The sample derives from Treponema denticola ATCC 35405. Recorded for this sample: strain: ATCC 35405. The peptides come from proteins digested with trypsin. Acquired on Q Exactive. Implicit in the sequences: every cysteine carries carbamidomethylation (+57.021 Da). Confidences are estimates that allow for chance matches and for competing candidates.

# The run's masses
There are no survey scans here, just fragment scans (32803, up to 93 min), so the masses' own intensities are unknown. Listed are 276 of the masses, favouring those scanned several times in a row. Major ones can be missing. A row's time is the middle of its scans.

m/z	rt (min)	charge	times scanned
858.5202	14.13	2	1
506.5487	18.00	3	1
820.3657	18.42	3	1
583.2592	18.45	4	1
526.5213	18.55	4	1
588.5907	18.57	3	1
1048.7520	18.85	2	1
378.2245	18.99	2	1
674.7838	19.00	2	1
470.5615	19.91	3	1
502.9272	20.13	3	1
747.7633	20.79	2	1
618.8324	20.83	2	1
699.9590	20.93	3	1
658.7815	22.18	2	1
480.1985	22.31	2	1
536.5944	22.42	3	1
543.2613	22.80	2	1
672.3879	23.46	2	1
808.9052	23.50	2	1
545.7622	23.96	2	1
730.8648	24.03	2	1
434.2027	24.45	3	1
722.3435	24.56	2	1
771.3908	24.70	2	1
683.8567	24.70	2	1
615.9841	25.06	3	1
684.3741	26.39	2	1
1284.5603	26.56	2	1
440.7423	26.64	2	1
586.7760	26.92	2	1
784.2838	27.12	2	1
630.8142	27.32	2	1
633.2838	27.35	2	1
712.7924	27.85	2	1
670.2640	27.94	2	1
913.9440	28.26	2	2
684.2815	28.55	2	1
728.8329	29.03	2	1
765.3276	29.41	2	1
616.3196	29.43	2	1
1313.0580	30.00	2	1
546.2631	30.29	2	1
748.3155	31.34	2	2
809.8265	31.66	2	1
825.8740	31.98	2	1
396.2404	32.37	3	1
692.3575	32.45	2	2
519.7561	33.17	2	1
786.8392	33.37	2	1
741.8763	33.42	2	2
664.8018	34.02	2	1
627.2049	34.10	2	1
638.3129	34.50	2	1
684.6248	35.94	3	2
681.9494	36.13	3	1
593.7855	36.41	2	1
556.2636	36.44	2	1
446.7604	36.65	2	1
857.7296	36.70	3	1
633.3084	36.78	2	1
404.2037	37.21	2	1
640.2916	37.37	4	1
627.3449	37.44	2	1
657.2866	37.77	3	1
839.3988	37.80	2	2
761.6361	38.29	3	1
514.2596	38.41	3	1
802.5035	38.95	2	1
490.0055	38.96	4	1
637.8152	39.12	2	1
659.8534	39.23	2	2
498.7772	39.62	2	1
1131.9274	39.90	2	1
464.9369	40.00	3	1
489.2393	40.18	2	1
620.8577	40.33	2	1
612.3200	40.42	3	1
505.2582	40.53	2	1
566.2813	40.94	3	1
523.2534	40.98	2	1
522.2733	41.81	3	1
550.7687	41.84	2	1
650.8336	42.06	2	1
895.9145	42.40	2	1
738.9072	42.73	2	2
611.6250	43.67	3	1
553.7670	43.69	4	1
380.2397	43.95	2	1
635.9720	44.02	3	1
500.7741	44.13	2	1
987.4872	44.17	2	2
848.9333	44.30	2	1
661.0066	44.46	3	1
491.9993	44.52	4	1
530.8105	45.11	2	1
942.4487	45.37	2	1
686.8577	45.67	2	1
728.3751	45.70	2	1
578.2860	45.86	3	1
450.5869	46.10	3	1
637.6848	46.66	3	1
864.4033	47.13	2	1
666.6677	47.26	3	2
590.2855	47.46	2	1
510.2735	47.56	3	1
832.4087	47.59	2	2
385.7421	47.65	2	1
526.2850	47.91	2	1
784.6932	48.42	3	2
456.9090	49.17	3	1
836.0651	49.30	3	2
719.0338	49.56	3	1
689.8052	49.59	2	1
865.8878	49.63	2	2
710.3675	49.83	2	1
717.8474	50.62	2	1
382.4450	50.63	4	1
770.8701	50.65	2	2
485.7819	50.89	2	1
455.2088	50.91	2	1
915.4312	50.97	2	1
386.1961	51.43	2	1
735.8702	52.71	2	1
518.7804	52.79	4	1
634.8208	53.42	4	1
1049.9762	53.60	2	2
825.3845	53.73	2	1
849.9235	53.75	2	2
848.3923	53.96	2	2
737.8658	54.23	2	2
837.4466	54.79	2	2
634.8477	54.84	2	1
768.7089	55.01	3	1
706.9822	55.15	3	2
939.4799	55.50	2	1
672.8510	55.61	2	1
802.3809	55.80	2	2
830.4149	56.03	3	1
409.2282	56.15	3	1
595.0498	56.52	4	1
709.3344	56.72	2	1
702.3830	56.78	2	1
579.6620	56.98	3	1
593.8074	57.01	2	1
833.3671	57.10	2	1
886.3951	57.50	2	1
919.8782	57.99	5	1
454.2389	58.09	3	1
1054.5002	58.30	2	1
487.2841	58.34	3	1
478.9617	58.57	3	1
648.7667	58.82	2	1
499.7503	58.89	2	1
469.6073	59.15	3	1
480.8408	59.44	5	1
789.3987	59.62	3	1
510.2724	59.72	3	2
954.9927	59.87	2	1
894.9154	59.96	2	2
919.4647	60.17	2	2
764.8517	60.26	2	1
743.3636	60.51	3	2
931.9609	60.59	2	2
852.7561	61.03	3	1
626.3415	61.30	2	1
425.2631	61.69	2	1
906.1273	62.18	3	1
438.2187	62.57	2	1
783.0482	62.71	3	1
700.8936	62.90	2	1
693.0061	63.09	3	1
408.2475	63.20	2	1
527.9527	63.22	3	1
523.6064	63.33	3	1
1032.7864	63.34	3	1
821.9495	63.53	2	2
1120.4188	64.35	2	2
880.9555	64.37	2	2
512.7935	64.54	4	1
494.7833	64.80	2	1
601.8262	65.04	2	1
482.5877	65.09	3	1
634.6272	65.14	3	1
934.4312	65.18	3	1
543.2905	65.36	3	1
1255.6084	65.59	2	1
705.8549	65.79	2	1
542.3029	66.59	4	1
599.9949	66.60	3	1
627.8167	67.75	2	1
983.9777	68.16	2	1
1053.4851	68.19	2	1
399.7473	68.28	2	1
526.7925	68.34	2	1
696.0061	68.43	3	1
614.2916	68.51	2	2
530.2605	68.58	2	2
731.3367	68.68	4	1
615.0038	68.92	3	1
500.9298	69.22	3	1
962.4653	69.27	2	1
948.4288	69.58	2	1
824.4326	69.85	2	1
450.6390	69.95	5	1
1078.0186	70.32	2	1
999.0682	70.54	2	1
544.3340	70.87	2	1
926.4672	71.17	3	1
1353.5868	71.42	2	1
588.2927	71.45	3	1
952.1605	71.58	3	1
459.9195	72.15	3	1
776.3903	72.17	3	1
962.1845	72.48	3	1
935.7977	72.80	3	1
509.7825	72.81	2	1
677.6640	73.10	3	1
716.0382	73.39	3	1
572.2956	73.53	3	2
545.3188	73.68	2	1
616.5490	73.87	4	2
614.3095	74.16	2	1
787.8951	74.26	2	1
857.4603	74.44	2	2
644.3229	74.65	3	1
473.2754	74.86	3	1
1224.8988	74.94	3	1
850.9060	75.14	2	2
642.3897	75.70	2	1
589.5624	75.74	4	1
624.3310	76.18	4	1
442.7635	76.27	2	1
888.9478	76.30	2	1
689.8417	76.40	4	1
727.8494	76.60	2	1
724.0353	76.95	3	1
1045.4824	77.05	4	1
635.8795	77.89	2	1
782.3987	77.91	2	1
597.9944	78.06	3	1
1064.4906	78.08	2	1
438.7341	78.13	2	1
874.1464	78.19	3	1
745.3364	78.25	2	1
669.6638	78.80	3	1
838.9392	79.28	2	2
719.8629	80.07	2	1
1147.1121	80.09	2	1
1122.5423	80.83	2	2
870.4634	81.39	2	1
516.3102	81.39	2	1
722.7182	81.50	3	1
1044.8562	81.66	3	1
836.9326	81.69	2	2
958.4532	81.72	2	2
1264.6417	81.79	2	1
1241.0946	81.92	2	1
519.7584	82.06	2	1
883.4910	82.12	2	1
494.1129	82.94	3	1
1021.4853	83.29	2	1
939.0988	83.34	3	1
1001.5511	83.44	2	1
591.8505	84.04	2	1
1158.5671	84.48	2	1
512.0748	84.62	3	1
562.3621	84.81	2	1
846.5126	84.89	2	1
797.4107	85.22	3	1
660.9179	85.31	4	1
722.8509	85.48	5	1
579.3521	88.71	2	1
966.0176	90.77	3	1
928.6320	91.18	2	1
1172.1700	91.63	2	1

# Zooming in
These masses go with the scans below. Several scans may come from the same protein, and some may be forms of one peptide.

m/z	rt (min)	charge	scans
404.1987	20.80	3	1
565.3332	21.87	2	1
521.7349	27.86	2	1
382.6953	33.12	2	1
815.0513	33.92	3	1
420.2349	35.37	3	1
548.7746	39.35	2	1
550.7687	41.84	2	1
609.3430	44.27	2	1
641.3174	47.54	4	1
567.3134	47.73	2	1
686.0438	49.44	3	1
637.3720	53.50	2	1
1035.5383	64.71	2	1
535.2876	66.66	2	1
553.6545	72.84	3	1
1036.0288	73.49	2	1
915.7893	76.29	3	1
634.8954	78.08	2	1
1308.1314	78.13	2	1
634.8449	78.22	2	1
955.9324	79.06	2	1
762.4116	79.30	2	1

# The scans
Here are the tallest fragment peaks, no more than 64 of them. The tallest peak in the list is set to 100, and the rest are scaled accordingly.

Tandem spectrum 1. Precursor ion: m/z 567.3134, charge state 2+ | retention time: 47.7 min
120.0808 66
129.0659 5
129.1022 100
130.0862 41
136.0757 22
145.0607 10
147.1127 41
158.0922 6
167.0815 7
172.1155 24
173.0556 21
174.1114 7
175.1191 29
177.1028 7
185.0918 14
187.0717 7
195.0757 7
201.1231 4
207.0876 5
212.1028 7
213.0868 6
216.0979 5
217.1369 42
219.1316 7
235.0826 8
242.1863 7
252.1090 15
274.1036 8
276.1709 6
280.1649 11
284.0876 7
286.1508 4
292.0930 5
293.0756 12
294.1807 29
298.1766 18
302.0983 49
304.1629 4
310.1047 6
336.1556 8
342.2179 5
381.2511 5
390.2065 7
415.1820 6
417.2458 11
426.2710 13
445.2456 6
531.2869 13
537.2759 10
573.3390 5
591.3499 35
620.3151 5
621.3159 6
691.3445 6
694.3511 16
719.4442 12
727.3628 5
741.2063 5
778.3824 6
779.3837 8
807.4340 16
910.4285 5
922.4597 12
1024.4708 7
Peak labels: y1 147.1127, y2 294.1807, y5 591.3499, y6 719.4442, b2 173.0556, b3 302.0983, b4 415.1820, b7 727.3628, y1-H2O 129.1022, y1-NH3 130.0862, y2-H2O 276.1709, y5-H2O 573.3390, b3-H2O 284.0876, a2 145.0607, a3 274.1036, int PSI-H2O 280.1649, int PSI 298.1766, int IKPS 426.2710, int PSIF 445.2456, imm(F) 120.0808
Proposed sequence: DGEIKPSIFK
Confidence: 99%
Competing matches: -
Protein: TrkA domain protein (TDE_0294, Q73QZ9)

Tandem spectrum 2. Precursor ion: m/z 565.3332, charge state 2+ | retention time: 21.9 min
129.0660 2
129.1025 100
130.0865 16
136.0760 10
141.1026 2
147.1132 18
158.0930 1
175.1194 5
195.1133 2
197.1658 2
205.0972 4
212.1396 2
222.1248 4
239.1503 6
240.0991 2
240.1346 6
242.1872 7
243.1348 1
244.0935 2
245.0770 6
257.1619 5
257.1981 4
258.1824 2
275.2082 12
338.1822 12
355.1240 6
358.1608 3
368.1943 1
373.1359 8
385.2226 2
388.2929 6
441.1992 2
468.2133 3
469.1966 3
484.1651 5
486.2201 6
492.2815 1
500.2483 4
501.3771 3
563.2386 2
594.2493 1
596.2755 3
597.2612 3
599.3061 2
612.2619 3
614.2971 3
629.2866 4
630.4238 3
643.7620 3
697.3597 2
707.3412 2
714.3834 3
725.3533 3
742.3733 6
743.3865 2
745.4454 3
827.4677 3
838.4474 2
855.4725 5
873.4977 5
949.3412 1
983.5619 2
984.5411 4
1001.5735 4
Peak labels: y1 147.1132, y2 275.2082, y3 388.2929, y4 501.3771, y5 630.4238, y6 745.4454, y7 873.4977, y8 1001.5735, b2 257.1619, b3 385.2226, b4 500.2483, b5 629.2866, b6 742.3733, b7 855.4725, b8 983.5619, b8²⁺ 492.2815, y1-H2O 129.1025, y1-NH3 130.0865, y2-H2O 257.1981, y2-NH3 258.1824, y8-NH3 984.5411, b2-H2O 239.1503, b2-NH3 240.1346, b3-NH3 368.1943, b5-NH3 612.2619, b6-NH3 725.3533, a6 714.3834, a7 827.4677, int QDE-H2O 355.1240, int DEI 358.1608, int QDE 373.1359, int QDEI 486.2201
Proposed sequence: KQQDEILKK
Confidence: 99%
Competing matches: -
Protein: Lipoprotein, putative (TDE_0951, Q73P48)

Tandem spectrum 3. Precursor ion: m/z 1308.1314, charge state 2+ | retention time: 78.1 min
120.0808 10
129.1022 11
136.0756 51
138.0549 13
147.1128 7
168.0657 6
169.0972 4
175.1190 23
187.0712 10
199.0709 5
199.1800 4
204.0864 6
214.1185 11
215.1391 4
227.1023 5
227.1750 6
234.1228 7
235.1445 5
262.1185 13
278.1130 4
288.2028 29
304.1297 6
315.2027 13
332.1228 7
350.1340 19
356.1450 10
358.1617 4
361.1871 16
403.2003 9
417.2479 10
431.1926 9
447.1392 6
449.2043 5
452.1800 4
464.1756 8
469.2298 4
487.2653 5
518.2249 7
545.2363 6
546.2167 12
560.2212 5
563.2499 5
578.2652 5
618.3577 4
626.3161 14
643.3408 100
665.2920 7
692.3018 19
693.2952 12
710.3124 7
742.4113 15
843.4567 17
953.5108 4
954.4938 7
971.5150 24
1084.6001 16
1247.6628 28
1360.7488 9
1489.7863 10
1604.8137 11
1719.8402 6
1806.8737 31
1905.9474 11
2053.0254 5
Peak labels: y1 175.1190, y2 288.2028, y3 417.2479, y5 643.3408, y6 742.4113, y7 843.4567, y8 971.5150, y9 1084.6001, y10 1247.6628, y11 1360.7488, y12 1489.7863, y13 1604.8137, y14 1719.8402, y15 1806.8737, y16 1905.9474, y17 2053.0254, b2 187.0712, b3 350.1340, b4 449.2043, b5 563.2499, b6 710.3124, y5-NH3 626.3161, y8-H2O 953.5108, y8-NH3 954.4938, b3-H2O 332.1228, b4-H2O 431.1926, b5-H2O 545.2363, b5-NH3 546.2167, b6-H2O 692.3018, b6-NH3 693.2952, int VN 214.1185, int PE 227.1023, int NF-CO 234.1228, int NF 262.1185, int PEE 356.1450, int DEI 358.1617, int VNF 361.1871, int SDDE 447.1392, int PEEI 469.2298, imm(F) 120.0808, imm(Y) 136.0756
Proposed sequence: EGYVNFVSDDEIYIQTVPEEIR
Confidence: 99%
Competing matches: -
Protein: Lipoprotein, putative (TDE_0951, Q73P48)

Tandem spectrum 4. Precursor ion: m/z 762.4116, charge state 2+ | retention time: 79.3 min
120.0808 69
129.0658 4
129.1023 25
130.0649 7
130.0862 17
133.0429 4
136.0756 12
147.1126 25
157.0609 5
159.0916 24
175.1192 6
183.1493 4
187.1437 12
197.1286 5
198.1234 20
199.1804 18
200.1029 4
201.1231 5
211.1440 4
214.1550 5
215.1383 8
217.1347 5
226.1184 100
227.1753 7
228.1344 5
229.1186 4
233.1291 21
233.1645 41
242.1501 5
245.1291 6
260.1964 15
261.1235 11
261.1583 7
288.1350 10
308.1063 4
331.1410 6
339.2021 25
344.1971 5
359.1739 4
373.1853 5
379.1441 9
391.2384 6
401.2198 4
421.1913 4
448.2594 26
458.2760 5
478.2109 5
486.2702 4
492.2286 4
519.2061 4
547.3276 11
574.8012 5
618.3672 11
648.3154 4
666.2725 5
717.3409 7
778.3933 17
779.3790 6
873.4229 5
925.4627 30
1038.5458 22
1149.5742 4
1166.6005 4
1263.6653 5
Peak labels: none made
Proposed sequence: no confident match

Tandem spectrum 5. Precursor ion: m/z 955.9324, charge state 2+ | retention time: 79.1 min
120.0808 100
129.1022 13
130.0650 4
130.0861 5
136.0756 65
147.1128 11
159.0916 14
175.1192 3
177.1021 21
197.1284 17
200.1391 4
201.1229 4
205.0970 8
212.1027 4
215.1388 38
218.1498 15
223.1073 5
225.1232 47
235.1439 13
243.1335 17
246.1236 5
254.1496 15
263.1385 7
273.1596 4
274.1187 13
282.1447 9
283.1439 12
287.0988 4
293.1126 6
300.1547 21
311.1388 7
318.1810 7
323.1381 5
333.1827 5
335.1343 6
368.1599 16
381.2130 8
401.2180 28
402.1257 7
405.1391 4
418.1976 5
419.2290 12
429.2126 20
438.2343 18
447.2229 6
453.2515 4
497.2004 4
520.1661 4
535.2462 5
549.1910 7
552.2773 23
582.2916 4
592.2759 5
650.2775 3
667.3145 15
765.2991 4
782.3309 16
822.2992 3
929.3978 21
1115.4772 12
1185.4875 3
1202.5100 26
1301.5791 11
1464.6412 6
Peak labels: y1 147.1128, y2 218.1498, y3 381.2130, y4 438.2343, y5 552.2773, y7 782.3309, y8 929.3978, y9 1115.4772, y10 1202.5100, y11 1301.5791, y12 1464.6412, b2 243.1335, b3 300.1547, b4 447.2229, y1-H2O 129.1022, y1-NH3 130.0861, y2-H2O 200.1391, y2-NH3 201.1229, y5-NH3 535.2462, y6-NH3 650.2775, y7-NH3 765.2991, y10-NH3 1185.4875, b2-H2O 225.1232, b3-H2O 282.1447, b4-H2O 429.2126, b5-H2O 592.2759, a2 215.1388, a4 419.2290, int GF-CO 177.1021, int GF 205.0970, int YV-CO 235.1439, int SW-CO 246.1236, int YV 263.1385, int SW 274.1187, int FY-CO 283.1439, int DNG 287.0988, int FY 311.1388, int LGF 318.1810, int NGY 335.1343, int GFY 368.1599, int DDNG 402.1257, imm(F) 120.0808, imm(Y) 136.0756, imm(W) 159.0916
Proposed sequence: ELGFYVSWFDDNGYAK
Confidence: 99%
Competing matches: -
Protein: Lipoprotein, putative (TDE_0951, Q73P48)

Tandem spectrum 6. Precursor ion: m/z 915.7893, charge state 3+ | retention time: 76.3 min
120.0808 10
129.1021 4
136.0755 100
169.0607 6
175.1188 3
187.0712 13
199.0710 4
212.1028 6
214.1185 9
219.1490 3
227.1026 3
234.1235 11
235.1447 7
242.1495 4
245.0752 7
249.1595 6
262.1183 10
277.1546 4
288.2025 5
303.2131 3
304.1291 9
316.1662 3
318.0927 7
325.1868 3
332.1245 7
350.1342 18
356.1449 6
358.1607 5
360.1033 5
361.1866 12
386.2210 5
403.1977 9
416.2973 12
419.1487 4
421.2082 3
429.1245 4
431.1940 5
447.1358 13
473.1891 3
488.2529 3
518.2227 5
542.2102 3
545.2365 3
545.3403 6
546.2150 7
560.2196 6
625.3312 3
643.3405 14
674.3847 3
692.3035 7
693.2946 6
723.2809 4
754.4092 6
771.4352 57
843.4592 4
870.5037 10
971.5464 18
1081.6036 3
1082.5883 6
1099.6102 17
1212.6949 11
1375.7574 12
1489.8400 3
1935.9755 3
Peak labels: y2 303.2131, y3 416.2973, y4 545.3403, y5 674.3847, y6 771.4352, y6²⁺ 386.2210, y7 870.5037, y8 971.5464, y9 1099.6102, y10 1212.6949, y11 1375.7574, b2 187.0712, b3 350.1342, y1-H2O 129.1021, y6-NH3 754.4092, y9-H2O 1081.6036, y9-NH3 1082.5883, b2-H2O 169.0607, b3-H2O 332.1245, b4-H2O 431.1940, b5-H2O 545.2365, b5-NH3 546.2150, b6-H2O 692.3035, int VN 214.1185, int PE 227.1026, int NF-CO 234.1235, int IQ 242.1495, int DE 245.0752, int IY-CO 249.1595, int NF 262.1183, int IY 277.1546, int SDD 318.0927, int PEE 356.1449, int DEI 358.1607, int DDE 360.1033, int VNF 361.1866, int SDDE 447.1358, int DDEI 473.1891, int PEEIR 625.3312, imm(F) 120.0808, imm(Y) 136.0755
Proposed sequence: EGYVNFVSDDEIYIQTVPEEIRK via the M+2 peak
Confidence: 99%
Competing matches: -
Protein: Lipoprotein, putative (TDE_0951, Q73P48)

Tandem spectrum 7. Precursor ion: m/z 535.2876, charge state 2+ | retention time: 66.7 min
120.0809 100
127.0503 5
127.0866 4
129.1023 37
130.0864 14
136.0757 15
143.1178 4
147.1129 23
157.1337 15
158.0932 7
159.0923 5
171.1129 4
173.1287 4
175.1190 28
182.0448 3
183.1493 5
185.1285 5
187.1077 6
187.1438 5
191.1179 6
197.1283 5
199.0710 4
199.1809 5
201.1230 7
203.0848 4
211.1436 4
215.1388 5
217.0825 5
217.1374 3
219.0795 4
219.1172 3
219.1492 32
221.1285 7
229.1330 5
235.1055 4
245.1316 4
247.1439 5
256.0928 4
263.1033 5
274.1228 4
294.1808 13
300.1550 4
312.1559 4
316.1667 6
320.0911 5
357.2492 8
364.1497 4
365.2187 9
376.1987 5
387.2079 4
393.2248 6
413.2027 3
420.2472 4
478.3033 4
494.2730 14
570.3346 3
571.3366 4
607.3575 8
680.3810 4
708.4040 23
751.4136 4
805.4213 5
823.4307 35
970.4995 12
Peak labels: y1 175.1190, y3 393.2248, y4 494.2730, y5 607.3575, y6 708.4040, y7 823.4307, y8 970.4995, b2 247.1439, y1-NH3 158.0932, y3-NH3 376.1987, y7-H2O 805.4213, b2-H2O 229.1330, a2 219.1492, int TL-CO 187.1438, int TL-H2O 197.1283, int DT-H2O 199.0710, int TL 215.1388, int DT 217.0825, int FD-CO 235.1055, int FD 263.1033, int FDT 364.1497, imm(F) 120.0809
Proposed sequence: VFDTLTFAR
Confidence: 99%
Competing matches: -
Protein: DNA polymerase III domain protein (TDE_1999, Q73L66)

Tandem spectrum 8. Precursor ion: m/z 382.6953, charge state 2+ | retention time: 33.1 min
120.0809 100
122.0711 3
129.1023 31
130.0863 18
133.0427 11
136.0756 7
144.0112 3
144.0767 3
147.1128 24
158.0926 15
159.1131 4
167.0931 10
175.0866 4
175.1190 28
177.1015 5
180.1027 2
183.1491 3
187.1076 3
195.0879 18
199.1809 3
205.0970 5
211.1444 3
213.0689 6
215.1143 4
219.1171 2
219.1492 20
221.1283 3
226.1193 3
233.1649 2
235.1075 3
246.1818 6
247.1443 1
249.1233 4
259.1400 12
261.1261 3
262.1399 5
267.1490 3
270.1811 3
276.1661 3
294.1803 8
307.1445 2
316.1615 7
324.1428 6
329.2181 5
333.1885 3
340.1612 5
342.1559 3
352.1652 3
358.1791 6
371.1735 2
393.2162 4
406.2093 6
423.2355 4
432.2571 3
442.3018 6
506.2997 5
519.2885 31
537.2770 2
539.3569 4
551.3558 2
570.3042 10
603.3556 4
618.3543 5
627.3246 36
Peak labels: none made
Proposed sequence: unknown

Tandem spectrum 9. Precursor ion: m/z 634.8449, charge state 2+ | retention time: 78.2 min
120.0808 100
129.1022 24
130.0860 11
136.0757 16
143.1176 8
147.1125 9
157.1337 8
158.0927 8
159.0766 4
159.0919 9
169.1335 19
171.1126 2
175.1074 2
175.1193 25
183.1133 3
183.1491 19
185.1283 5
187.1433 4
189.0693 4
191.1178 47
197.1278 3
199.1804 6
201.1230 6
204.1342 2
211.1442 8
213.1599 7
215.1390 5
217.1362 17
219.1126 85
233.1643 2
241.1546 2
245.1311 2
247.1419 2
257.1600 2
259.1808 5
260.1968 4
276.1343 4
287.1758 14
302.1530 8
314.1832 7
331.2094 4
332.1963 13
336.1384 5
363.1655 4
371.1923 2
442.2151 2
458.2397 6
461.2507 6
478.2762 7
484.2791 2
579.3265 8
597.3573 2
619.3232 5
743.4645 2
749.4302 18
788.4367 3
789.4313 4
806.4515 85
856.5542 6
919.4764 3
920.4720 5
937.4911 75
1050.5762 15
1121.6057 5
Peak labels: y1 175.1193, y3 331.2094, y4 478.2762, y5 579.3265, y7 749.4302, y8 806.4515, y9 937.4911, y10 1050.5762, y11 1121.6057, b2 219.1126, b3 332.1963, y1-NH3 158.0927, y2-NH3 257.1600, y4-NH3 461.2507, y6-NH3 619.3232, y8-H2O 788.4367, y8-NH3 789.4313, y9-H2O 919.4764, b3-H2O 314.1832, b9-H2O 920.4720, a2 191.1178, int GL-CO 143.1176, int AI-CO 157.1337, int GT 159.0766, int GL 171.1126, int AI 185.1283, int MG 189.0693, int IM-CO 217.1362, int IM 245.1311, int IMG 302.1530, int GTFG 363.1655, imm(F) 120.0808
Proposed sequence: FAIMGLGTFGVR
Confidence: 99%
Competing matches: -
Protein: TrkA domain protein (TDE_0294, Q73QZ9)

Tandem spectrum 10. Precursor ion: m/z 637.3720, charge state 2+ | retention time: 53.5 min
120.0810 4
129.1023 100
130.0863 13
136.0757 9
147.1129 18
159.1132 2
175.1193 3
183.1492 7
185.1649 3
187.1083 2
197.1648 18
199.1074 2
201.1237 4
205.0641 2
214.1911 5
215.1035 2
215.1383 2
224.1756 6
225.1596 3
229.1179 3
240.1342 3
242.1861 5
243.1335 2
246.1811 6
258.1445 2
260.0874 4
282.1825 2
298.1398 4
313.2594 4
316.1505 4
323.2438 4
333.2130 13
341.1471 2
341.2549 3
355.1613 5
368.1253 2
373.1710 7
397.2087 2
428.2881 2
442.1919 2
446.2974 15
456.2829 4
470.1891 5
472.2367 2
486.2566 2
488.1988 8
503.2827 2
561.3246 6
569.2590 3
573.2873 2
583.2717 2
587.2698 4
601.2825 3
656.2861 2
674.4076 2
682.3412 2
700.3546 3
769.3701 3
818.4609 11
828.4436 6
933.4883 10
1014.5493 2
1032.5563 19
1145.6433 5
Peak labels: y1 147.1129, y2 246.1811, y3 333.2130, y4 446.2974, y5 561.3246, y6 674.4076, y8 818.4609, y9 933.4883, y10 1032.5563, y11 1145.6433, b2 242.1861, b3 341.2549, b4 456.2829, b8 828.4436, y1-H2O 129.1023, y1-NH3 130.0863, y4-H2O 428.2881, y10-H2O 1014.5493, b2-H2O 224.1756, b2-NH3 225.1596, b3-H2O 323.2438, a2 214.1911, a3 313.2594, int GSL-H2O 240.1342, int GSL 258.1445, int DGS 260.0874, int SLD-H2O 298.1398, int SLD 316.1505, int DGSL 373.1710
Proposed sequence: KIVDGSLDLSVK
Confidence: 99%
Competing matches: -
Protein: Lipoprotein, putative (TDE_0951, Q73P48)

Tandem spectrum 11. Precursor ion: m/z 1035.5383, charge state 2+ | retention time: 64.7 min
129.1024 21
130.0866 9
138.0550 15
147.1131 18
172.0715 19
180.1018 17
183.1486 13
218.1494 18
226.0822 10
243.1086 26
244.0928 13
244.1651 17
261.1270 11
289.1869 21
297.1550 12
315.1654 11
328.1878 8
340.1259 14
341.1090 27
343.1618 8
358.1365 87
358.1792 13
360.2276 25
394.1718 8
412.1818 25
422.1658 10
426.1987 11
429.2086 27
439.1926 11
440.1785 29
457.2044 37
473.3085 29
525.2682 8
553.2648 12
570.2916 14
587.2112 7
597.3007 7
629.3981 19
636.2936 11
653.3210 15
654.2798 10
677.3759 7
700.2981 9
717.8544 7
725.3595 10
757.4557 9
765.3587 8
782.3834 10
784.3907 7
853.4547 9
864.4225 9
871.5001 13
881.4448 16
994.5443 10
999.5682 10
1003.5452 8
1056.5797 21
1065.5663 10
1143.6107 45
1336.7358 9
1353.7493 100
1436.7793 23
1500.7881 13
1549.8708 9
Peak labels: y1 147.1131, y2 218.1494, y3 289.1869, y4 360.2276, y5 473.3085, y7 629.3981, y8 757.4557, y9 871.5001, y11 999.5682, y12 1056.5797, y13 1143.6107, y15 1353.7493, y15²⁺ 677.3759, y16 1500.7881, b2 172.0715, b3 243.1086, b4 358.1365, b5 457.2044, b6 570.2916, y1-H2O 129.1024, y1-NH3 130.0866, y16-CH4SO 1436.7793, y17-CH4SO 1549.8708, b3-NH3 226.0822, b4-H2O 340.1259, b4-NH3 341.1090, b5-H2O 439.1926, b5-NH3 440.1785, b6-NH3 553.2648, b7-CH4SO 653.3210, b7-NH3 700.2981, a5 429.2086, int GAD 244.0928, int IM(+15.99) 261.1270, int ISGG 315.1654, int DVI 328.1878, int GADV 343.1618, int IM(+15.99)P 358.1792
Proposed sequence: NGADVIM(+15.99)PISGGANQGVLAAAK
Confidence: 99%
Competing matches: -
Protein: Lipoprotein, putative (TDE_0951, Q73P48)

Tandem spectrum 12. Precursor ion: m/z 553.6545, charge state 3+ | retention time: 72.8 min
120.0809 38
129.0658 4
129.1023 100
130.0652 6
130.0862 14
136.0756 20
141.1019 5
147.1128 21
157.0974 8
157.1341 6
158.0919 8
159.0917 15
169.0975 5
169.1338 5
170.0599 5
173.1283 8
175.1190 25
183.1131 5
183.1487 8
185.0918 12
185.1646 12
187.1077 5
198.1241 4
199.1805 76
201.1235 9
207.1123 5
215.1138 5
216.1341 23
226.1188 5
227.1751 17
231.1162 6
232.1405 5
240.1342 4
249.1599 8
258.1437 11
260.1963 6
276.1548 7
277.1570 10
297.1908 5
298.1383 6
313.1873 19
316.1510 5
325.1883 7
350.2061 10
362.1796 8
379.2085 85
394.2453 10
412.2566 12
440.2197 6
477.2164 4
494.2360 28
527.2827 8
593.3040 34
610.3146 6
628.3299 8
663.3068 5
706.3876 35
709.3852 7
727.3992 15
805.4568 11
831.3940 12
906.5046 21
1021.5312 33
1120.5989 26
Peak labels: y1 175.1190, y2 232.1405, y3 379.2085, y4 494.2360, y5 593.3040, y6 706.3876, y7 805.4568, y8 906.5046, y9 1021.5312, y10 1120.5989, b2 227.1751, y1-NH3 158.0919, y2-NH3 215.1138, y3-NH3 362.1796, a2 199.1805, int PS-CO 157.0974, int TV-CO 173.1283, int TV-H2O 183.1131, int PS 185.0918, int SK-H2O 198.1241, int TV 201.1235, int SK 216.1341, int VDT-H2O 298.1383, int PSK 313.1873, int VDT 316.1510, int PSKV 412.2566, int PSKVD 527.2827, int PSKVDT 628.3299, imm(F) 120.0809
Proposed sequence: ILPSKVDTVIVDFGR
Confidence: 99%
Competing matches: -
Protein: TrkA domain protein (TDE_0294, Q73QZ9)

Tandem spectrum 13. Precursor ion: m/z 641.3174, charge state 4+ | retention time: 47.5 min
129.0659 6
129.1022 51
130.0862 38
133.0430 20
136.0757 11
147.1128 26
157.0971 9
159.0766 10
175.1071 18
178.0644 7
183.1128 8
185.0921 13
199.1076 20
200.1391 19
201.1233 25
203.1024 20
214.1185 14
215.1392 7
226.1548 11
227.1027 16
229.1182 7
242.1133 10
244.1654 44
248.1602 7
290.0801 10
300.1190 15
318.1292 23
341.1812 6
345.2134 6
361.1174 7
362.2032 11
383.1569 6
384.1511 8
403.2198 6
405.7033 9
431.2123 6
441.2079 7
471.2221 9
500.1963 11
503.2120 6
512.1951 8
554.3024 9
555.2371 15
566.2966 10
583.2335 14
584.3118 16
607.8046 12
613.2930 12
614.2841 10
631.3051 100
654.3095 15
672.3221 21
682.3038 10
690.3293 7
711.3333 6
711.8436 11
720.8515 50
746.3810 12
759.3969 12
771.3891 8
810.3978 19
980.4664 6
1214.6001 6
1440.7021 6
Peak labels: none made
Proposed sequence: not identified

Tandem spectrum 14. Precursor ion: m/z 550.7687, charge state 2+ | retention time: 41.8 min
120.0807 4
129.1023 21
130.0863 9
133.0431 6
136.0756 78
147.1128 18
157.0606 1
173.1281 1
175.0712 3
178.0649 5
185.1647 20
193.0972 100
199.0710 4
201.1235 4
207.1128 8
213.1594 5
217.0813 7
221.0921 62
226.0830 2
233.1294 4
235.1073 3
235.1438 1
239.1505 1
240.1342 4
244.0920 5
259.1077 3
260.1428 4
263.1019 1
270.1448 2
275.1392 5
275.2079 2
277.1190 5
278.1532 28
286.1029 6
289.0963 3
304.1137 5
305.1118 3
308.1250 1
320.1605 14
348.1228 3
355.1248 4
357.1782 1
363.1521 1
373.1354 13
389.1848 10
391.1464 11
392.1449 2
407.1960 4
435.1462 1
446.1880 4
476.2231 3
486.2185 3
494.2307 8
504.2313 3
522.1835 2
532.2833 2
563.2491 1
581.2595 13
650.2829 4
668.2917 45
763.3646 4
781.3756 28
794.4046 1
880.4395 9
Peak labels: y1 147.1128, y2 278.1532, y3 407.1960, y4 494.2307, y5 581.2595, y6 668.2917, y7 781.3756, y8 880.4395, b2 221.0921, b3 320.1605, y1-H2O 129.1023, y1-NH3 130.0863, y2-H2O 260.1428, y3-H2O 389.1848, y5-H2O 563.2491, y6-H2O 650.2829, y7-H2O 763.3646, a2 193.0972, int SS-H2O 157.0606, int IS-CO 173.1281, int SS 175.0712, int VI-CO 185.1647, int SE-H2O 199.0710, int IS 201.1235, int VI 213.1594, int SE 217.0813, int SSE-H2O 286.1029, int SSE 304.1137, int SEM 348.1228, int SSSE 391.1464, imm(Y) 136.0756
Proposed sequence: GYVISSSEMK
Confidence: 99%
Competing matches: -
Protein: Lipoprotein, putative (TDE_0951, Q73P48)

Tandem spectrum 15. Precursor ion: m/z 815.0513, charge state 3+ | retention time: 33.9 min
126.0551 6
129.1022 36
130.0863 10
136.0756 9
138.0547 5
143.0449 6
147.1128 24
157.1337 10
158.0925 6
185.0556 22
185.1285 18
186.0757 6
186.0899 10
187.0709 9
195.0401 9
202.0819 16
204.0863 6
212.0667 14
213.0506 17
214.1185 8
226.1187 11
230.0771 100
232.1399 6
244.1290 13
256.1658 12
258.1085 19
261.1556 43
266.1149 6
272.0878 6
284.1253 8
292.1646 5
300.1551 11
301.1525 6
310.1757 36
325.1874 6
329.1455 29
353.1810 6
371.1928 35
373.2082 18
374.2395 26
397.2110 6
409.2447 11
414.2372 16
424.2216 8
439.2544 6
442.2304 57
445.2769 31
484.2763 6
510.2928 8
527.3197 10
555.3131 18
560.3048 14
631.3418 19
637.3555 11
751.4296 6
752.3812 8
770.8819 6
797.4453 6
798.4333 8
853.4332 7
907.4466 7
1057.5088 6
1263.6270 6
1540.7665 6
Peak labels: none made
Proposed sequence: no confident match

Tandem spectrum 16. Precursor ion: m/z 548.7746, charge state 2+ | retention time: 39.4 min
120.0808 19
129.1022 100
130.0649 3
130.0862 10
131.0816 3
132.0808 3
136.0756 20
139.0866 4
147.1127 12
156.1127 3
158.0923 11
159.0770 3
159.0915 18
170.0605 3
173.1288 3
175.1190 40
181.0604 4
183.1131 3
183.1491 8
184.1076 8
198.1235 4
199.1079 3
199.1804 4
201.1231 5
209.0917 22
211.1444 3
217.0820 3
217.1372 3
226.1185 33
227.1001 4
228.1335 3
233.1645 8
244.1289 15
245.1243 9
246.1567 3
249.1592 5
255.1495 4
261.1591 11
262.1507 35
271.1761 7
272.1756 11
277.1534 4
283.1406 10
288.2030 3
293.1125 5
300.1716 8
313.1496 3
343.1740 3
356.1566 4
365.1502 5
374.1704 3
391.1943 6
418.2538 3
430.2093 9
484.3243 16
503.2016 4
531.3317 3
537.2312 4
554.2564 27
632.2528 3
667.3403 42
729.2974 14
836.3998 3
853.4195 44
Peak labels: y1 175.1190, y2 262.1507, y3 391.1943, y4 554.2564, y5 667.3403, y6 853.4195, b2 244.1289, b3 430.2093, y1-NH3 158.0923, y2-NH3 245.1243, y3-NH3 374.1704, y4-NH3 537.2312, y6-NH3 836.3998, b2-H2O 226.1185, b2-NH3 227.1001, int ES 217.0820, int LY-CO 249.1592, int WL-CO 272.1756, int LY 277.1534, int YE 293.1125, int WL 300.1716, imm(Y) 136.0756, imm(W) 159.0915
Proposed sequence: DKWLYESR
Confidence: 99%
Competing matches: -
Protein: Rpn family recombination-promoting nuclease/putative transposase (TDE_0669, Q73PX6)

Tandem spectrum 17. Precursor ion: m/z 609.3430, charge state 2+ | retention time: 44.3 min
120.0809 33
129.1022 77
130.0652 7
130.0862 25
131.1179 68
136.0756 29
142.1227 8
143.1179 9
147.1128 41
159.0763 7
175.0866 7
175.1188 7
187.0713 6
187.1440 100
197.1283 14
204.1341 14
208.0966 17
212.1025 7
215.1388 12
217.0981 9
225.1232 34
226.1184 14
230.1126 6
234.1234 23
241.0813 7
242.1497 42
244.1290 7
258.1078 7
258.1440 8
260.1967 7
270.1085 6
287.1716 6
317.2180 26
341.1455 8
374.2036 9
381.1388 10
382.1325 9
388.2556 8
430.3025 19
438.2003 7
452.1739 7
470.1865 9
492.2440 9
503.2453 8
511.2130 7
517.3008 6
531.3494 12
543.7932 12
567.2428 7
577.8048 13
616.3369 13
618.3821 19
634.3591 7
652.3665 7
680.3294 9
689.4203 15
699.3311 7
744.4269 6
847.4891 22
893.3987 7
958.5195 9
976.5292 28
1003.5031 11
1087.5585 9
Peak labels: y1 147.1128, y2 260.1967, y3 317.2180, y4 430.3025, y5 531.3494, y6 618.3821, y7 689.4203, y9 847.4891, y10 976.5292, b2 242.1497, y1-H2O 129.1022, y1-NH3 130.0862, y10-H2O 958.5195, y11-NH3 1087.5585, y11-H2O²⁺ 543.7932, b2-NH3 225.1232, int GTA-H2O 212.1025, int GTA 230.1126
Proposed sequence: LQEGTASTLGIK
Confidence: 99%
Competing matches: -
Protein: Lipoprotein, putative (TDE_0951, Q73P48)

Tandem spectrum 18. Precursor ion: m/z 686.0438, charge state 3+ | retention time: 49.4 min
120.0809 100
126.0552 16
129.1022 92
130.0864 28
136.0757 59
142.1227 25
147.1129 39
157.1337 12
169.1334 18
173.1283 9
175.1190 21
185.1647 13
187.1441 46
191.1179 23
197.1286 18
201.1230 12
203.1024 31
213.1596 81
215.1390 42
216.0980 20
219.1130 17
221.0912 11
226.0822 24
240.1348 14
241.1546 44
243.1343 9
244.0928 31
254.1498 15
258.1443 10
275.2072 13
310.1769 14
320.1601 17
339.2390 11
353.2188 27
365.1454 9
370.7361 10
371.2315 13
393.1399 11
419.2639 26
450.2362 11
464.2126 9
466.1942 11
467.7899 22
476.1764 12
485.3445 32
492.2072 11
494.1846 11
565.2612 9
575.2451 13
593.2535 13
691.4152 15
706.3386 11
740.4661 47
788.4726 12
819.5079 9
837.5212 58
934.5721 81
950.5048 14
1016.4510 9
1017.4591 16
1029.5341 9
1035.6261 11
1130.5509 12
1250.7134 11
Peak labels: y1 147.1129, y2 275.2072, y4 485.3445, y7 740.4661, y7²⁺ 370.7361, y8 837.5212, y8²⁺ 419.2639, y9 934.5721, y9²⁺ 467.7899, y10 1035.6261, y12 1250.7134, b2 215.1390, b7 706.3386, y1-H2O 129.1022, y1-NH3 130.0864, y8-H2O 819.5079, b2-H2O 197.1286, b3-H2O 254.1498, a2 187.1441, int GYV 320.1601, int PLK 339.2390, int GDGY 393.1399, int PPPGT 450.2362, imm(Y) 136.0757
Proposed sequence: ITGDGYVVSQTPPPGTPLKK via the M+1 peak
Confidence: 99%
Competing matches: -
Protein: Penicillin-binding protein (TDE_1314, Q73N42)

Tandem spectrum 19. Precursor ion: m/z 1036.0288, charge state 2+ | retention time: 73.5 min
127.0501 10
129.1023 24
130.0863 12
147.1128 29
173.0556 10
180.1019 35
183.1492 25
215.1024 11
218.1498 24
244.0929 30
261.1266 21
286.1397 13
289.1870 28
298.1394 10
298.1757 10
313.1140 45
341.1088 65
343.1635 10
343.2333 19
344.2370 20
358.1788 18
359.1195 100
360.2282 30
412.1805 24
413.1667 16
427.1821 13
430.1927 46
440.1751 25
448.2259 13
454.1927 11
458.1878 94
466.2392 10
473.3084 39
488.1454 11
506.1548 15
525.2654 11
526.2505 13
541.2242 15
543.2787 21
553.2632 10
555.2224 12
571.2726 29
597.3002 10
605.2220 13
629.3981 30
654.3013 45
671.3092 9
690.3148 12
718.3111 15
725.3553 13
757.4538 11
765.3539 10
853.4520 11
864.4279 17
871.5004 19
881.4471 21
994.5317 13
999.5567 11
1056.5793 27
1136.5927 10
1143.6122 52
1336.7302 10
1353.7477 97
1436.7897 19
Compared with scan 11, the neutral mass is about 0.98 Da heavier. Recurring here: that scan's y5, y7, y8, y9, y11, y12, y13 and y15. Moved by the same mass: that scan's b2 to 173.0556, b3 to 244.0929, b4 to 359.1195, b5 to 458.1878, b6 to 571.2726.
Peak labels: y1 147.1128, y2 218.1498, y3 289.1870, y4 360.2282, y5 473.3084, y7 629.3981, y8 757.4538, y9 871.5004, y11 999.5567, y12 1056.5793, y13 1143.6122, y15 1353.7477, b2 173.0556, b3 244.0929, b4 359.1195, b5 458.1878, b6 571.2726, b7 718.3111, y1-H2O 129.1023, y1-NH3 130.0863, y15-NH3 1336.7302, y16-CH4SO 1436.7897, b4-H2O 341.1088, b5-H2O 440.1751, b6-H2O 553.2632, a5 430.1927, a6 543.2787, a7 690.3148, int DV 215.1024, int IM(+15.99) 261.1266, int ADV 286.1397, int PIS 298.1757, int GADV 343.1635, int IM(+15.99)P 358.1788
Proposed sequence: N(+0.98)GADVIM(+15.99)PISGGANQGVLAAAK
Confidence: 99%
Competing matches: -
Protein: Lipoprotein, putative (TDE_0951, Q73P48)

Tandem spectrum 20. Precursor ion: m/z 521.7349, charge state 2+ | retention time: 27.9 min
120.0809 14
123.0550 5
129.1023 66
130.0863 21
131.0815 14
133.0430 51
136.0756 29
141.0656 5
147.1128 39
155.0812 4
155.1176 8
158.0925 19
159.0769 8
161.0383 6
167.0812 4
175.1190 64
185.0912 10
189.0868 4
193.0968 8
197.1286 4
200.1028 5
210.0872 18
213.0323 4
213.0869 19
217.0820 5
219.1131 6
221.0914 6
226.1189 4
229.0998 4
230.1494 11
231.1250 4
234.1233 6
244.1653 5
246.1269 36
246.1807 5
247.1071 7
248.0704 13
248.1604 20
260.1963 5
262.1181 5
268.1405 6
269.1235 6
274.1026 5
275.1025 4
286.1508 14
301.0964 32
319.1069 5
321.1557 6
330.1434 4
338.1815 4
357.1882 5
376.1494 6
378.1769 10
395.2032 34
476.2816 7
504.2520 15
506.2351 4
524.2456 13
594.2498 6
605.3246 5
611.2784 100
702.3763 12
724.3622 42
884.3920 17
Peak labels: y1 175.1190, y2 338.1815, y3 395.2032, y4 524.2456, y5 611.2784, y6 724.3622, y7 884.3920, b2 159.0769, b3 319.1069, y1-NH3 158.0925, y2-NH3 321.1557, y3-NH3 378.1769, y4-H2O 506.2351, y5-NH3 594.2498, b2-H2O 141.0656, b3-H2O 301.0964, a2 131.0815, int SE-CO 189.0868, int GY-CO 193.0968, int SE 217.0820, int GY 221.0914, int SC 248.0704, int SEG 274.1026, imm(C(cam)) 133.0430, imm(Y) 136.0756
Proposed sequence: ASCISEGYR
Confidence: 99%
Competing matches: -
Protein: Rpn family recombination-promoting nuclease/putative transposase (TDE_0669, Q73PX6)

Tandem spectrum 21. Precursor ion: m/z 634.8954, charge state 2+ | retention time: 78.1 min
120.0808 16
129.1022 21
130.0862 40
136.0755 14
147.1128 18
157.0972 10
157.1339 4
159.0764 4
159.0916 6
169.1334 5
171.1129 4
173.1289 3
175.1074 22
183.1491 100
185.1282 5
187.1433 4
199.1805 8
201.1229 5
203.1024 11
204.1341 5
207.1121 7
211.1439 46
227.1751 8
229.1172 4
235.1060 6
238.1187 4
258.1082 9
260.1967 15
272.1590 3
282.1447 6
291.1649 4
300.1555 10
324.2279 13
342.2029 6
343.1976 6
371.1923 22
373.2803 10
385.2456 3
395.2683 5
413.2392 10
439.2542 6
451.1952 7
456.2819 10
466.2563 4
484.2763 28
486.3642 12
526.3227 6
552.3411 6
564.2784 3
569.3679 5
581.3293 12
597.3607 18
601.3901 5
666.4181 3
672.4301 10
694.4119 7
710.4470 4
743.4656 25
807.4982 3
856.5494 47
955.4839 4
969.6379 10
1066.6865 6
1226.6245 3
Peak labels: y1 147.1128, y2 260.1967, y3 373.2803, y4 486.3642, y5 601.3901, y6 672.4301, y7 743.4656, y8 856.5494, y9 969.6379, y10 1066.6865, b2 203.1024, b3 300.1555, b4 413.2392, b5 526.3227, b6 597.3607, y1-H2O 129.1022, y1-NH3 130.0862, b3-H2O 282.1447, a2 175.1074, a3 272.1590, a4 385.2456, a6 569.3679, int AAD 258.1082, int PIL 324.2279, int DLL 342.2029, int LAAD 371.1923, int PILA 395.2683, int PILAAD 581.3293
Proposed sequence: TTPILAADLLLK
Confidence: 99%
Competing matches: -
Protein: TrkA domain protein (TDE_0294, Q73QZ9)

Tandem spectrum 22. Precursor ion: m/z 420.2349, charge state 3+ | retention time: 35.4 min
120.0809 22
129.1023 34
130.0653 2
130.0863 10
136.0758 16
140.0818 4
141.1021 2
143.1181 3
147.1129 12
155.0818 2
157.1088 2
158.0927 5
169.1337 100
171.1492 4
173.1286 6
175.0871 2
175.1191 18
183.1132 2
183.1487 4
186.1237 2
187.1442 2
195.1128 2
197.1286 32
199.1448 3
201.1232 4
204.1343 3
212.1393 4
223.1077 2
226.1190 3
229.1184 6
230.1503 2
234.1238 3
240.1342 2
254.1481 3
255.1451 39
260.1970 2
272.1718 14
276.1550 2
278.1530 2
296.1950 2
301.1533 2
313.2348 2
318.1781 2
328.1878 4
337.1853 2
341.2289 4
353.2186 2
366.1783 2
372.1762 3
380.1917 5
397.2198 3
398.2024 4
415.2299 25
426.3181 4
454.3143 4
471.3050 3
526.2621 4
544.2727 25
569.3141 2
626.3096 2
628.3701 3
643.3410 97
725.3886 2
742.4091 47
Peak labels: none made
Proposed sequence: unidentified

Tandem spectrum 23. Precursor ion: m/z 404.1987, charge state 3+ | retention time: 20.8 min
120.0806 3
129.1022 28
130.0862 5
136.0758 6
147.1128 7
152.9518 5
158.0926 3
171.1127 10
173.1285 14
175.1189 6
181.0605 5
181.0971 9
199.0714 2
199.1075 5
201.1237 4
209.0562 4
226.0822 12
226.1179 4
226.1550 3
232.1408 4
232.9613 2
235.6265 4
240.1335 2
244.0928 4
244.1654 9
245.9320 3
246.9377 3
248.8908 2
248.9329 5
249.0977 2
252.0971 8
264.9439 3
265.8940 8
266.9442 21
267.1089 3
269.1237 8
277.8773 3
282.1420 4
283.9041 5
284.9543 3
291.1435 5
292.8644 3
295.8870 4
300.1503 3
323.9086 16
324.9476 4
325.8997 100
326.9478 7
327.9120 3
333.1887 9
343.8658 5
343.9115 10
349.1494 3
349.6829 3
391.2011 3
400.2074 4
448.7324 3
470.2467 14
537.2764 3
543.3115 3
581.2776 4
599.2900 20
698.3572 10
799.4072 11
Peak labels: y1 175.1189, y2 232.1408, y3 333.1887, y4 470.2467, y4²⁺ 235.6265, y5 599.2900, y5²⁺ 300.1503, y6 698.3572, y6²⁺ 349.6829, y7 799.4072, y7²⁺ 400.2074, y8²⁺ 448.7324, b2 244.0928, y1-NH3 158.0926, y5-H2O 581.2776, y5-H2O²⁺ 291.1435, y7-H2O²⁺ 391.2011, b2-H2O 226.0822
Proposed sequence: ENAPTVEHTGR
Confidence: 99%
Competing matches: -
Protein: Penicillin-binding protein (TDE_1314, Q73N42)

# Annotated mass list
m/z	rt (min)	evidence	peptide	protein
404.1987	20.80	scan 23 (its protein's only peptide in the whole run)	ENAPTVEHTGR	Penicillin-binding protein (Q73N42) (rests on one peptide)
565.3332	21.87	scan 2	KQQDEILKK	Lipoprotein, putative (Q73P48)
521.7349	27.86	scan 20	ASCISEGYR	Rpn family recombination-promoting nuclease/putative transposase (Q73PX6)
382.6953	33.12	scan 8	unassigned	-
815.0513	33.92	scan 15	unassigned	-
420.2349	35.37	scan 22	unassigned	-
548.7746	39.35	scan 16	DKWLYESR	Rpn family recombination-promoting nuclease/putative transposase (Q73PX6)
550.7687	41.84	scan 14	GYVISSSEMK	Lipoprotein, putative (Q73P48)
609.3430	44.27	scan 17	LQEGTASTLGIK	Lipoprotein, putative (Q73P48)
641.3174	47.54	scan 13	unassigned	-
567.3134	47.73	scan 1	DGEIKPSIFK	TrkA domain protein (Q73QZ9)
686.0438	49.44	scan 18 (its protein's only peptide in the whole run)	ITGDGYVVSQTPPPGTPLKK via the M+1 peak	Penicillin-binding protein (Q73N42) (rests on one peptide)
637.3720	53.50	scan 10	KIVDGSLDLSVK	Lipoprotein, putative (Q73P48)
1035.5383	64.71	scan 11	NGADVIM(+15.99)PISGGANQGVLAAAK	Lipoprotein, putative (Q73P48)
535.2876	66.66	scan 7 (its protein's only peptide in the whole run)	VFDTLTFAR	DNA polymerase III domain protein (Q73L66) (rests on one peptide)
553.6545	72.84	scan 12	ILPSKVDTVIVDFGR	TrkA domain protein (Q73QZ9)
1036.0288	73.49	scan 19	N(+0.98)GADVIM(+15.99)PISGGANQGVLAAAK	Lipoprotein, putative (Q73P48)
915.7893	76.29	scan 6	EGYVNFVSDDEIYIQTVPEEIRK via the M+2 peak	Lipoprotein, putative (Q73P48)
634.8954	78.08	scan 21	TTPILAADLLLK	TrkA domain protein (Q73QZ9)
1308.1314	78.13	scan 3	EGYVNFVSDDEIYIQTVPEEIR	Lipoprotein, putative (Q73P48)
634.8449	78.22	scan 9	FAIMGLGTFGVR	TrkA domain protein (Q73QZ9)
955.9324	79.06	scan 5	ELGFYVSWFDDNGYAK	Lipoprotein, putative (Q73P48)
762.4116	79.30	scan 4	unassigned	-

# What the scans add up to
- Scans 1, 9, 12 and 21: 4 peptides of TrkA domain protein (TDE_0294, Q73QZ9). These scans cover residues 4-15, 61-75, 127-138 and 228-237 of its 245 residues.
- Scans 2, 3, 5, 6, 10, 11, 14, 17 and 19: 8 peptides of Lipoprotein, putative (TDE_0951, Q73P48). These scans cover residues 229-266, 269-278 and 295-348 of its 348 residues.
- Scans 16 and 20: 2 peptides of Rpn family recombination-promoting nuclease/putative transposase (TDE_0669, Q73PX6). These scans cover residues 219-226 and 234-242 of its 292 residues.
- Scans 18 and 23: 2 peptides of Penicillin-binding protein (TDE_1314, Q73N42). These scans cover residues 543-553 and 592-611 of its 620 residues.